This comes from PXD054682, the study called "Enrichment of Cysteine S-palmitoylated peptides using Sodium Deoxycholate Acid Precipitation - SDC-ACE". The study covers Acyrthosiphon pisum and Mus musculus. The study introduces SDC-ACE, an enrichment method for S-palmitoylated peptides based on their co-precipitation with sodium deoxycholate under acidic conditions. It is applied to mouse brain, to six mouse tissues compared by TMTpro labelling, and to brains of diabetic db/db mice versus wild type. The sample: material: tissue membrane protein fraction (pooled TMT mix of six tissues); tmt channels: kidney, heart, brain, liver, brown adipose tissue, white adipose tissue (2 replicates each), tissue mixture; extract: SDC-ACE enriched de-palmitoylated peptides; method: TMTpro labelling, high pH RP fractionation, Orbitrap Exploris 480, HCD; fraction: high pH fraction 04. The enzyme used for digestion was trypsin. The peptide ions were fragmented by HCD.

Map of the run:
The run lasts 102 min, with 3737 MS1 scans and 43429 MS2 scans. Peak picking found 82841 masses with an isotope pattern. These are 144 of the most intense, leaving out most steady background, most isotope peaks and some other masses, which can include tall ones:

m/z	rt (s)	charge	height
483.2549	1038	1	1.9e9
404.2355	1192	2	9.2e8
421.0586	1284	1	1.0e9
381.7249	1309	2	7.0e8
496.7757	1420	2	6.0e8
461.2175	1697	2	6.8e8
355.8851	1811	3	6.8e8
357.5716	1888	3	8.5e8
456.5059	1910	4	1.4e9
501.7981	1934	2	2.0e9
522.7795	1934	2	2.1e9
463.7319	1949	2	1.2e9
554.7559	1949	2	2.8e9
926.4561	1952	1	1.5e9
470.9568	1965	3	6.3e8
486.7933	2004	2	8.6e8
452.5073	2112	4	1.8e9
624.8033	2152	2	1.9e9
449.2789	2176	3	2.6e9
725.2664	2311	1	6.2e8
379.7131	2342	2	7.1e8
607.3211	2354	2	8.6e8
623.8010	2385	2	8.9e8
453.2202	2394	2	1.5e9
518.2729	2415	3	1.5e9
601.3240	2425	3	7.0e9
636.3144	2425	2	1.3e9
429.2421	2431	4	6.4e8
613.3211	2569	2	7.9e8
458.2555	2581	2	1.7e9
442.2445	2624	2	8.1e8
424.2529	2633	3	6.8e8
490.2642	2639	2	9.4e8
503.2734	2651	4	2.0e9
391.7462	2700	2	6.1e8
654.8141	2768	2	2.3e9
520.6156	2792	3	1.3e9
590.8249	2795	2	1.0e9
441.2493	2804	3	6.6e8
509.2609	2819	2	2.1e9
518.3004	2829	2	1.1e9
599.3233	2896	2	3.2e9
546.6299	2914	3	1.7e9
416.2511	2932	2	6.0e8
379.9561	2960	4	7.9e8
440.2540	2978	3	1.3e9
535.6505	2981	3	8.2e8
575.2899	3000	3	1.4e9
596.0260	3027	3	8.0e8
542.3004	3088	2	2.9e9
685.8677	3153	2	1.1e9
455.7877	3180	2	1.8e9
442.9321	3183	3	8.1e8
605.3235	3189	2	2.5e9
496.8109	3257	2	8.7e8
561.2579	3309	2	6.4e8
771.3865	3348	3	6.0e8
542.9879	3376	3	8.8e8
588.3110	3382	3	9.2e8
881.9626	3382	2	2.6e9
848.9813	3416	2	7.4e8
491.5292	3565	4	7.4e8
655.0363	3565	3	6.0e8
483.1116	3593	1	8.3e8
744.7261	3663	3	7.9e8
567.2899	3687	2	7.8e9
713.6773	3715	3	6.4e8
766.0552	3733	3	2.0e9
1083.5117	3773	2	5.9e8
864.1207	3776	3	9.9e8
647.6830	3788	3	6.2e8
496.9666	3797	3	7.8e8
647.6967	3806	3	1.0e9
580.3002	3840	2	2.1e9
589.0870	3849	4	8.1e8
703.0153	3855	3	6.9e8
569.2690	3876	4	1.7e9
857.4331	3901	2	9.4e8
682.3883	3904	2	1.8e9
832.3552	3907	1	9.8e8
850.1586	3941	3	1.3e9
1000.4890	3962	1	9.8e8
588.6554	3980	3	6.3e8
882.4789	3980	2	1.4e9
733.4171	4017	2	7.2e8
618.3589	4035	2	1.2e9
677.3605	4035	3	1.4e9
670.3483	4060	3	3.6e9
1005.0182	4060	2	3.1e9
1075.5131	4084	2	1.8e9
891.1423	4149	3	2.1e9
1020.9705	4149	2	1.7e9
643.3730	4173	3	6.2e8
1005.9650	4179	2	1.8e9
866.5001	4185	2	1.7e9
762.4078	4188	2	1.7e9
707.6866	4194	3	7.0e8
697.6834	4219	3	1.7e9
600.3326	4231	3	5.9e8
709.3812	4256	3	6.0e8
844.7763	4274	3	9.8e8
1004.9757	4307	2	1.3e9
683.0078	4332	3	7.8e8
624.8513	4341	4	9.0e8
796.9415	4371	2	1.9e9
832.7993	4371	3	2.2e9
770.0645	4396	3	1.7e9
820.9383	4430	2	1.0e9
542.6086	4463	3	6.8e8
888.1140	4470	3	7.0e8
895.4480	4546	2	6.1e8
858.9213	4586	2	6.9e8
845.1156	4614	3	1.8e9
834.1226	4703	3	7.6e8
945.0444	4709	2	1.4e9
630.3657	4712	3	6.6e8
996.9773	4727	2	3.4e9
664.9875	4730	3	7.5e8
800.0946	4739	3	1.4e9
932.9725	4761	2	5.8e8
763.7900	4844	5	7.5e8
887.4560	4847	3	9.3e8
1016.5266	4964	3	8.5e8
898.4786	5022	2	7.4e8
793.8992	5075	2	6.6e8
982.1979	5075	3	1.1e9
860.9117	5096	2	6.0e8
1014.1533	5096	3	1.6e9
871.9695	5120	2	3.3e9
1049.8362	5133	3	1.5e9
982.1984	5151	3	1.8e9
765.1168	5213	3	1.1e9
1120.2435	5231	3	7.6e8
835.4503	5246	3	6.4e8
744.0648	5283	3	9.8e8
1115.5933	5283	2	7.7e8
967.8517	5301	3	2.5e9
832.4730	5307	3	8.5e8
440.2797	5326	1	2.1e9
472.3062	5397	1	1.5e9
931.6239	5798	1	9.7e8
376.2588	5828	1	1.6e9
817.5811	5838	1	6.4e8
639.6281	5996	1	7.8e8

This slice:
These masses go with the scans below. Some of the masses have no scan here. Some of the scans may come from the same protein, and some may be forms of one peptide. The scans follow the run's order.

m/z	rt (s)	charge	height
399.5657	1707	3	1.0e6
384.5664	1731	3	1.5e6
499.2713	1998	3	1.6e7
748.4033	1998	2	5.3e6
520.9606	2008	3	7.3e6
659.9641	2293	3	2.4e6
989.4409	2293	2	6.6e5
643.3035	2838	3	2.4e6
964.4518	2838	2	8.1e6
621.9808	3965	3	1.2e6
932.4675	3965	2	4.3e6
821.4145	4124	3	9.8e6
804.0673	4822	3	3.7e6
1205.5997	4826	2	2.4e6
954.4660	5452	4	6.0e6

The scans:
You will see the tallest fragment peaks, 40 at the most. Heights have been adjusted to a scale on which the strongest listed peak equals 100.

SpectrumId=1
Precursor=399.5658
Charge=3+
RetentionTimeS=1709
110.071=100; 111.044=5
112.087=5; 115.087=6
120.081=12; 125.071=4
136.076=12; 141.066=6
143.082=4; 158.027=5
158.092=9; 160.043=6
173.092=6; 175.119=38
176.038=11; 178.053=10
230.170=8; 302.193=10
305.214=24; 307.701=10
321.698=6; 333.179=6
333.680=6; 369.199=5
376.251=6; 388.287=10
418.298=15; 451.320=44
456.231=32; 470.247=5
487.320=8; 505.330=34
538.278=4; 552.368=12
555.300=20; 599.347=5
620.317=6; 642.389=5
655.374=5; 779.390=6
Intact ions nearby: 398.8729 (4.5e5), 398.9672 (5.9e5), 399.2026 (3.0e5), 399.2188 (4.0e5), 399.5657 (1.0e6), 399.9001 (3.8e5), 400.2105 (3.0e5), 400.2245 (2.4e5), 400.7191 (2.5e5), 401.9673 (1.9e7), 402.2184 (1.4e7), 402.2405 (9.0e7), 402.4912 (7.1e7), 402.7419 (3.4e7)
Top hit: [TMTpro]-LSHVSGHR 99%
Protein: Serine--tRNA ligase, mitochondrial (Sars2, Q9JJL8)
Peak identities: 175.119 = y(1)+, 369.199 = y(3)+, 456.231 = y(4)+, 555.300 = y(5)+, 779.390 = y(7)+, 418.298 = b(1)+, 505.330 = b(2)+, 642.389 = b(3)+, 321.698 = b(3)++, 158.092 = y(1)-NH3+, 538.278 = y(5)-NH3+, 487.320 = b(2)-H2O+, 110.071 = imm H, 112.087 = imm R-NH3, 305.214 = tag ion

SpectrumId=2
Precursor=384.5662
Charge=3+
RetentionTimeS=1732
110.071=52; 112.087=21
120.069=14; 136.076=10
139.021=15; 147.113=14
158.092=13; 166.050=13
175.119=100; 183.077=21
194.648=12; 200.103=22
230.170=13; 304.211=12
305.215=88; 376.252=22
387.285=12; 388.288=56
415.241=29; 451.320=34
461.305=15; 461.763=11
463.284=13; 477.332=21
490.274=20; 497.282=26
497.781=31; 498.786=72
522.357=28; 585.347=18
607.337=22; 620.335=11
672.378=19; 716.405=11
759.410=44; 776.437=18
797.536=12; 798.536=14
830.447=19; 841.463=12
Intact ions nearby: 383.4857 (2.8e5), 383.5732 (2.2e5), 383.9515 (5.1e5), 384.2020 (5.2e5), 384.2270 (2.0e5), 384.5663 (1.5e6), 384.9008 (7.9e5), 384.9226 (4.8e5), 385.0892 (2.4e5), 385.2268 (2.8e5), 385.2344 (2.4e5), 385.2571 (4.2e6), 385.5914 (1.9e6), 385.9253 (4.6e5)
Top hit: [TMTpro]-ASSGLTRR 98%
Protein: Dehydrogenase/reductase SDR family member 4 (Dhrs4, Q99LB2)
Peak identities: 175.119 = y(1)+, 776.437 = y(7)+, 376.252 = b(1)+, 463.284 = b(2)+, 607.337 = b(4)+, 158.092 = y(1)-NH3+, 415.241 = y(3)-NH3+, 585.347 = y(5)-NH3+, 672.378 = y(6)-NH3+, 759.410 = y(7)-NH3+, 112.087 = imm R-NH3, 305.215 = tag ion

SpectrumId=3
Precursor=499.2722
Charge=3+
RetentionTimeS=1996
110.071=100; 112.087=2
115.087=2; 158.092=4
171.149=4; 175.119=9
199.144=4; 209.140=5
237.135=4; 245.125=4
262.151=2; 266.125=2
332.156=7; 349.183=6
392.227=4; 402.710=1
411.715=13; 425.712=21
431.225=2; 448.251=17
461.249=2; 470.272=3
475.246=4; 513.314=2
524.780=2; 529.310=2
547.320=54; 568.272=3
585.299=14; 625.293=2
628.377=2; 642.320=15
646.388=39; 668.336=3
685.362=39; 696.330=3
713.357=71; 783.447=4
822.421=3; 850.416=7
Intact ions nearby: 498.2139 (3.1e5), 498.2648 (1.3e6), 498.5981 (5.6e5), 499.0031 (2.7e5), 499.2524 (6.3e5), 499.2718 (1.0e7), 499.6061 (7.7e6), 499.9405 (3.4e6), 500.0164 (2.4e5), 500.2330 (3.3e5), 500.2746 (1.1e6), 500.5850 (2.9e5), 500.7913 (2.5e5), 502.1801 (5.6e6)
Top hit: RLAEDGAHVVVSSR 99%
Protein: Dehydrogenase/reductase SDR family member 4 (Dhrs4, Q99LB2)
Peak identities: 175.119 = y(1)+, 262.151 = y(2)+, 349.183 = y(3)+, 448.251 = y(4)+, 547.320 = y(5)+, 646.388 = y(6)+, 783.447 = y(7)+, 392.227 = y(7)++, 470.272 = b(4)+, 585.299 = b(5)+, 642.320 = b(6)+, 713.357 = b(7)+, 850.416 = b(8)+, 425.712 = b(8)++, 475.246 = b(9)++, 524.780 = b(10)++, 158.092 = y(1)-NH3+, 245.125 = y(2)-NH3+, 332.156 = y(3)-NH3+, 431.225 = y(4)-NH3+, 529.310 = y(5)-H2O+, 628.377 = y(6)-H2O+, 568.272 = b(5)-NH3+, 625.293 = b(6)-NH3+, 696.330 = b(7)-NH3+, 685.362 = a(7)+, 822.421 = a(8)+, 171.149 = internal VV-CO, 199.144 = internal VV, 209.140 = internal HV-CO, 237.135 = internal HV, 266.125 = internal GAH, 110.071 = imm H, 112.087 = imm R-NH3

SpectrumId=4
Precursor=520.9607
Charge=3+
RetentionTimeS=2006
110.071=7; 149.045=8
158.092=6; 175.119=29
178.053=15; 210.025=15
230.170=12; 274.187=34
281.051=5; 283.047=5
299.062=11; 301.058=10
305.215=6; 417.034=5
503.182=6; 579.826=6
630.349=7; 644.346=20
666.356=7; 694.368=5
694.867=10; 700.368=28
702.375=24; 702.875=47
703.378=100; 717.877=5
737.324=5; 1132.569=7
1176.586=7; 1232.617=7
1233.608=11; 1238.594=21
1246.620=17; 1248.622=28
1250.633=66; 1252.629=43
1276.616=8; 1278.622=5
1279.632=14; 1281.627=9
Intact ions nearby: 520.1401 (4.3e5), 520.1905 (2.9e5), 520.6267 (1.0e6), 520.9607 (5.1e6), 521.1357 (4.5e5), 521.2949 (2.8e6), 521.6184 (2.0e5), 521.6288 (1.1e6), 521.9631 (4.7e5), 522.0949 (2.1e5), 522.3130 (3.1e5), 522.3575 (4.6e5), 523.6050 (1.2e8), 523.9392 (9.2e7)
Top hit: [TMTpro]-SK[TMTpro]SC[Carbamidomethyl]SEVR 90%
Protein: Glypican-4 (Gpc4, P51655)
Peak identities: 175.119 = y(1)+, 274.187 = y(2)+, 737.324 = y(6)+, 579.826 = b(5)++, 644.346 = b(6)++, 158.092 = y(1)-NH3+, 305.215 = tag ion

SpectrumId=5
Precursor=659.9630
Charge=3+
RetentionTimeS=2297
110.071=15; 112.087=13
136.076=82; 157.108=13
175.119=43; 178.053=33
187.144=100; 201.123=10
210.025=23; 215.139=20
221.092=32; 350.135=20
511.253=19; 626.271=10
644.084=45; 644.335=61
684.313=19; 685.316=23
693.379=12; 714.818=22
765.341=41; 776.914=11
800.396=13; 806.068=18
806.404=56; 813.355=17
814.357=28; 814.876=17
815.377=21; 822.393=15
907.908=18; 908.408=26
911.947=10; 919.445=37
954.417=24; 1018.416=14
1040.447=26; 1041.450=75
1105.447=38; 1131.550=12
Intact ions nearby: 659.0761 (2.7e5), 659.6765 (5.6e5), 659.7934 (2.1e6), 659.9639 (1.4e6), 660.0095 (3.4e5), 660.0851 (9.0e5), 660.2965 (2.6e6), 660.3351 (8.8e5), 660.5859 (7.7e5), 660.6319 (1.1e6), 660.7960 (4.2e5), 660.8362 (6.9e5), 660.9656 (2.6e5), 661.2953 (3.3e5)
Top hit: YGEVTSASNC[Carbamidomethyl]TDFQSRR 90%
Protein: Serine--tRNA ligase, mitochondrial (Sars2, Q9JJL8)
Peak identities: 175.119 = y(1)+, 693.379 = y(5)+, 714.818 = y(12)++, 765.341 = y(13)++, 814.876 = y(14)++, 907.908 = y(16)++, 221.092 = b(2)+, 350.135 = b(3)+, 157.108 = y(1)-H2O+, 112.087 = imm R-NH3, 136.076 = imm Y, 815.377 = y(14)++ 13C, 908.408 = y(16)++ 13C

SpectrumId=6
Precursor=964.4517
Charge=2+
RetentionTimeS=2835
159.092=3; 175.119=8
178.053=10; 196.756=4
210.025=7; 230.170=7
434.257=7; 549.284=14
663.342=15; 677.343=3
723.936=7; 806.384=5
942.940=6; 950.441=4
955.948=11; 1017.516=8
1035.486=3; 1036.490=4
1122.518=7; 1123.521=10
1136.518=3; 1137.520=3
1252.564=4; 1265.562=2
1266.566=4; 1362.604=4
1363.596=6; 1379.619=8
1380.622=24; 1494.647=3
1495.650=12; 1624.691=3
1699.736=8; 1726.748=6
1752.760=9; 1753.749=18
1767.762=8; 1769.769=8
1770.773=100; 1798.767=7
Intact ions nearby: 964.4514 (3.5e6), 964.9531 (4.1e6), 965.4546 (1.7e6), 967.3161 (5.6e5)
Top hit: [TMTpro]-EDQESGWEGATGTTR 99%
Protein: Proton channel OTOP1 (Otop1, Q80VM9)
Peak identities: 175.119 = y(1)+, 663.342 = y(7)+, 1035.486 = y(10)+, 1122.518 = y(11)+, 1379.619 = y(13)+, 434.257 = b(1)+, 549.284 = b(2)+, 677.343 = b(3)+, 806.384 = b(4)+, 950.441 = b(6)+, 1136.518 = b(7)+, 1265.562 = b(8)+, 1362.604 = y(13)-NH3+, 159.092 = imm W, 1036.490 = y(10)+ 13C, 1123.521 = y(11)+ 13C, 1137.520 = b(7)+ 13C, 1363.596 = y(13)-NH3+ 13C

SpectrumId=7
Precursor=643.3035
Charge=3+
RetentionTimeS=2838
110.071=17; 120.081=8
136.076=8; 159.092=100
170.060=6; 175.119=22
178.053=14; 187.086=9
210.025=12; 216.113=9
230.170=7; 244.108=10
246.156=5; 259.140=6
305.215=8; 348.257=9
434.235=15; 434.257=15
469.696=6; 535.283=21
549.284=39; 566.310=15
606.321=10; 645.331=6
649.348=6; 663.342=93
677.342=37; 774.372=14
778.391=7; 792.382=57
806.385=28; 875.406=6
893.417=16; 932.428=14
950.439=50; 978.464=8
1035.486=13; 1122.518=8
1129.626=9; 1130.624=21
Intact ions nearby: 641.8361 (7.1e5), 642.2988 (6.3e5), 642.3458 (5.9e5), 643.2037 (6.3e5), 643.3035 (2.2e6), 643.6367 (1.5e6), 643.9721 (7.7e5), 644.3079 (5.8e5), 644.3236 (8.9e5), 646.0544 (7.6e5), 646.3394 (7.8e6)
The same neutral mass as scan 6, in a different charge state and at about the same time. Shared peaks include scan 6's b(2)+, b(3)+, b(4)+, b(6)+, y(1)+, y(7)+, y(10)+ and y(11)+.
Top hit: [TMTpro]-EDQESGWEGATGTTR 99%
Protein: Proton channel OTOP1 (Otop1, Q80VM9)
Peak identities: 175.119 = y(1)+, 434.235 = y(4)+, 535.283 = y(5)+, 606.321 = y(6)+, 663.342 = y(7)+, 792.382 = y(8)+, 978.464 = y(9)+, 1035.486 = y(10)+, 1122.518 = y(11)+, 434.257 = b(1)+, 549.284 = b(2)+, 677.342 = b(3)+, 806.385 = b(4)+, 893.417 = b(5)+, 950.439 = b(6)+, 259.140 = y(2)-NH3+, 645.331 = y(7)-H2O+, 774.372 = y(8)-H2O+, 875.406 = b(5)-H2O+, 932.428 = b(6)-H2O+, 649.348 = a(3)+, 778.391 = a(4)+, 216.113 = internal GW-CO, 244.108 = internal GW, 159.092 = imm W, 305.215 = tag ion

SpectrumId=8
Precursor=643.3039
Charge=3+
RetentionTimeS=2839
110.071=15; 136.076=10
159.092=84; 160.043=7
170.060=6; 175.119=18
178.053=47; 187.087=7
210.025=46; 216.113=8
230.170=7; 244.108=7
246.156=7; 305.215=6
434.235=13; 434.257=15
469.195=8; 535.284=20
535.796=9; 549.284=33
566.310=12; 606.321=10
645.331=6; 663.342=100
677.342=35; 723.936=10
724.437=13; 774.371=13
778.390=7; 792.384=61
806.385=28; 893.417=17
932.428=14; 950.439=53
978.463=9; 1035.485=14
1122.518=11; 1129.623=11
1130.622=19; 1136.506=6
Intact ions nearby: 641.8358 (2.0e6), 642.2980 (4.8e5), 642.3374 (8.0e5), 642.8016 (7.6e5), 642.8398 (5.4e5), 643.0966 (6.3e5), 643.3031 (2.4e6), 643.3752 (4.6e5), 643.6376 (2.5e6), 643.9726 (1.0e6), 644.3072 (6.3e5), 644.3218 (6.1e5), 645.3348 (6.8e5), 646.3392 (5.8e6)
Same neutral mass as scan 6, at another charge and at about the same time. Shared peaks include scan 6's b(2)+, b(3)+, b(4)+, b(6)+, y(1)+, y(7)+, y(10)+ and y(11)+.
Top hit: [TMTpro]-EDQESGWEGATGTTR 99%
Protein: Proton channel OTOP1 (Otop1, Q80VM9)
Peak identities: 175.119 = y(1)+, 434.235 = y(4)+, 535.284 = y(5)+, 606.321 = y(6)+, 663.342 = y(7)+, 792.384 = y(8)+, 978.463 = y(9)+, 1035.485 = y(10)+, 1122.518 = y(11)+, 434.257 = b(1)+, 549.284 = b(2)+, 677.342 = b(3)+, 806.385 = b(4)+, 893.417 = b(5)+, 950.439 = b(6)+, 645.331 = y(7)-H2O+, 774.371 = y(8)-H2O+, 932.428 = b(6)-H2O+, 778.390 = a(4)+, 216.113 = internal GW-CO, 244.108 = internal GW, 159.092 = imm W, 305.215 = tag ion

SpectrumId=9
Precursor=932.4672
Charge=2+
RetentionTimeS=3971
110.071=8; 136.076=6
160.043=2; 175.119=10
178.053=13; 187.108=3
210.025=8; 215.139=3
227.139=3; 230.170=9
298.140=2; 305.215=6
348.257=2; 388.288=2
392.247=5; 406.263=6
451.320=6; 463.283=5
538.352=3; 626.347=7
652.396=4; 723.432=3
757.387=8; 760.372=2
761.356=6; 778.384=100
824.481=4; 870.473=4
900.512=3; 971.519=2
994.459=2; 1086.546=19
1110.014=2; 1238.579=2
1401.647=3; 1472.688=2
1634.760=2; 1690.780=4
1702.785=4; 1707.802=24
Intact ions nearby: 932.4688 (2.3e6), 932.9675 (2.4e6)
Top hit: [TMTpro]-SAYMLTDPYGSQAR 99%
Protein: Proline-rich transmembrane protein 3 (Prrt3, Q6PE13)
Peak identities: 175.119 = y(1)+, 778.384 = y(7)+, 994.459 = y(9)+, 1238.579 = y(11)+, 1401.647 = y(12)+, 1472.688 = y(13)+, 392.247 = b(1)+, 463.283 = b(2)+, 626.347 = b(3)+, 757.387 = b(4)+, 870.473 = b(5)+, 971.519 = b(6)+, 1086.546 = b(7)+, 760.372 = y(7)-H2O+, 761.356 = y(7)-NH3+, 215.139 = internal LT, 136.076 = imm Y, 305.215 = tag ion

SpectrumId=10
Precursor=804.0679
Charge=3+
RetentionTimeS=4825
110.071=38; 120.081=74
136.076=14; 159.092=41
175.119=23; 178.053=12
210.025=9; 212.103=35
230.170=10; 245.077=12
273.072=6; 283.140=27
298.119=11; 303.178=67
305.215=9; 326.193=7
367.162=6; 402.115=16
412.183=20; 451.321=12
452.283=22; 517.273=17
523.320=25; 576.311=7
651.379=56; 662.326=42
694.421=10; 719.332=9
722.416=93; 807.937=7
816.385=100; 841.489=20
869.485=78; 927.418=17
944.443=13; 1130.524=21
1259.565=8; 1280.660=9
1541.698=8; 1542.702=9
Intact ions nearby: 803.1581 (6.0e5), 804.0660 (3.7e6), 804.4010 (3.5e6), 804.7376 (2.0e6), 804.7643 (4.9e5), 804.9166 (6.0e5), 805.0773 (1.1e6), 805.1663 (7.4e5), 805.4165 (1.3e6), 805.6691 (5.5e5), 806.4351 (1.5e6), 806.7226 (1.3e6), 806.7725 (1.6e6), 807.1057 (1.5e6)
Top hit: [TMTpro]-FAQAFPNAEWQPSDVDQR 99%
Protein: Methyltransferase-like 26 (Mettl26, Q9DCS2)
Peak identities: 175.119 = y(1)+, 303.178 = y(2)+, 517.273 = y(4)+, 719.332 = y(6)+, 816.385 = y(7)+, 944.443 = y(8)+, 1130.524 = y(9)+, 1259.565 = y(10)+, 1541.698 = y(13)+, 452.283 = b(1)+, 523.320 = b(2)+, 651.379 = b(3)+, 722.416 = b(4)+, 869.485 = b(5)+, 1280.660 = b(9)+, 927.418 = y(8)-NH3+, 694.421 = a(4)+, 841.489 = a(5)+, 212.103 = internal PN, 283.140 = internal PNA, 412.183 = internal PNAE, 120.081 = imm F, 159.092 = imm W, 305.215 = tag ion, 1542.702 = y(13)+ 13C

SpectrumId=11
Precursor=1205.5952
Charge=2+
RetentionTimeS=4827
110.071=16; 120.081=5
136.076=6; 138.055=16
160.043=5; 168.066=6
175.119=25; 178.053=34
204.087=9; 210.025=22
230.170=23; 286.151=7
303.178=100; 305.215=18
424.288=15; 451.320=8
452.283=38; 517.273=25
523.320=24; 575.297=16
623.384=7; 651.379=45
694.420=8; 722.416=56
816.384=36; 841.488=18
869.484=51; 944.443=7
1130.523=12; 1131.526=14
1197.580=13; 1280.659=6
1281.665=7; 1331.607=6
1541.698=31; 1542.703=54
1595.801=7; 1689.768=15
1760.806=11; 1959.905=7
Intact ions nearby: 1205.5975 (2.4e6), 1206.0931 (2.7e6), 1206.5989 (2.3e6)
Same neutral mass as scan 10, at another charge and at about the same time. Shared peaks include that scan's b(9)+, y(1)+, y(2)+, y(4)+, y(7)+, y(8)+, y(9)+ and y(13)+.
Top hit: [TMTpro]-FAQAFPNAEWQPSDVDQR 99%
Protein: Methyltransferase-like 26 (Mettl26, Q9DCS2)
Peak identities: 175.119 = y(1)+, 303.178 = y(2)+, 517.273 = y(4)+, 816.384 = y(7)+, 944.443 = y(8)+, 1130.523 = y(9)+, 1541.698 = y(13)+, 452.283 = b(1)+, 523.320 = b(2)+, 651.379 = b(3)+, 722.416 = b(4)+, 869.484 = b(5)+, 1280.659 = b(9)+, 286.151 = y(2)-NH3+, 424.288 = a(1)+, 623.384 = a(3)+, 694.420 = a(4)+, 841.488 = a(5)+, 120.081 = imm F, 305.215 = tag ion, 1131.526 = y(9)+ 13C, 1281.665 = b(9)+ 13C, 1542.703 = y(13)+ 13C

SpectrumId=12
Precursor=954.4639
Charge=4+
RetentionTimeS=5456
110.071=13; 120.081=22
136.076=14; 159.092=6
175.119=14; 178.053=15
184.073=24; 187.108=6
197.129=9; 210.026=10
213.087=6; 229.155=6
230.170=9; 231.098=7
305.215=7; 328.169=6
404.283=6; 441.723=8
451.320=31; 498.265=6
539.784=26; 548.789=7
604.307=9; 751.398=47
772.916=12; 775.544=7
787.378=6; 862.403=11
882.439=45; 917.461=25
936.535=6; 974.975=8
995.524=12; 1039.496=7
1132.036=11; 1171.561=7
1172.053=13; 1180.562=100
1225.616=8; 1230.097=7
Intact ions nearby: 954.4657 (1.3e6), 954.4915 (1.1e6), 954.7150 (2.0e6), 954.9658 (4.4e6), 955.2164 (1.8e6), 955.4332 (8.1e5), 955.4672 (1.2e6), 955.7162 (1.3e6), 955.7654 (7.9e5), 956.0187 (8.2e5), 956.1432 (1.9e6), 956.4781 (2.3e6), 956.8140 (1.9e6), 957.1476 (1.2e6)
Top hit: [TMTpro]-VMSEMLTEMVPGQEDSSDLELLQELNRTC[Carbamidomethyl]R 90%
Protein: TOM1-like protein 2 (Tom1l2, Q5SRX1)
Peak identities: 175.119 = y(1)+, 772.916 = y(12)++, 917.461 = y(15)++, 974.975 = y(16)++, 1039.496 = y(17)++, 1132.036 = y(19)++, 1180.562 = y(20)++, 787.378 = y(20)+++, 1230.097 = y(21)++, 404.283 = b(1)+, 751.398 = b(4)+, 882.439 = b(5)+, 995.524 = b(6)+, 1225.616 = b(8)+, 1171.561 = y(20)-H2O++, 1172.053 = y(20)-NH3++, 197.129 = internal VP, 213.087 = internal TE-H2O, 231.098 = internal TE, 328.169 = internal MVP, 305.215 = tag ion

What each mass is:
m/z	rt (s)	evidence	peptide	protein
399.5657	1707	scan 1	[TMTpro]-LSHVSGHR	Sars2
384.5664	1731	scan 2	[TMTpro]-ASSGLTRR	Dhrs4
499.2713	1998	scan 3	RLAEDGAHVVVSSR	Dhrs4
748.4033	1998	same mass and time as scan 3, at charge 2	RLAEDGAHVVVSSR	Dhrs4
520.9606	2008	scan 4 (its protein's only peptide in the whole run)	[TMTpro]-SK[TMTpro]SC[Carbamidomethyl]SEVR	Gpc4 (rests on one peptide)
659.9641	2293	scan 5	YGEVTSASNC[Carbamidomethyl]TDFQSRR	Sars2
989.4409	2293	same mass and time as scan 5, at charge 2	YGEVTSASNC[Carbamidomethyl]TDFQSRR	Sars2
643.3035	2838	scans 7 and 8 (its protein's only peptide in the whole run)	[TMTpro]-EDQESGWEGATGTTR	Otop1 (rests on one peptide)
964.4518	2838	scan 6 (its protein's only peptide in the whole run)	[TMTpro]-EDQESGWEGATGTTR	Otop1 (rests on one peptide)
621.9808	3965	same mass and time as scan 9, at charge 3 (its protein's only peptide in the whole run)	[TMTpro]-SAYMLTDPYGSQAR	Prrt3 (rests on one peptide)
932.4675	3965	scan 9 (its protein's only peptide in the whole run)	[TMTpro]-SAYMLTDPYGSQAR	Prrt3 (rests on one peptide)
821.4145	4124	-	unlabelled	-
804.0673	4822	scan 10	[TMTpro]-FAQAFPNAEWQPSDVDQR	Mettl26
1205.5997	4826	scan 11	[TMTpro]-FAQAFPNAEWQPSDVDQR	Mettl26
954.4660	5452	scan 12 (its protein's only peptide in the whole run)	[TMTpro]-VMSEMLTEMVPGQEDSSDLELLQELNRTC[Carbamidomethyl]R	Tom1l2 (rests on one peptide)

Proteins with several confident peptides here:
- Scans 1 and 5: 2 peptides of Serine--tRNA ligase, mitochondrial (Sars2, Q9JJL8). These scans cover residues 220-227 and 416-432 of its 518 residues.
- Scans 2 and 3: 2 peptides of Dehydrogenase/reductase SDR family member 4 (Dhrs4, Q99LB2). These scans cover residues 21-28 and 52-65 of its 279 residues.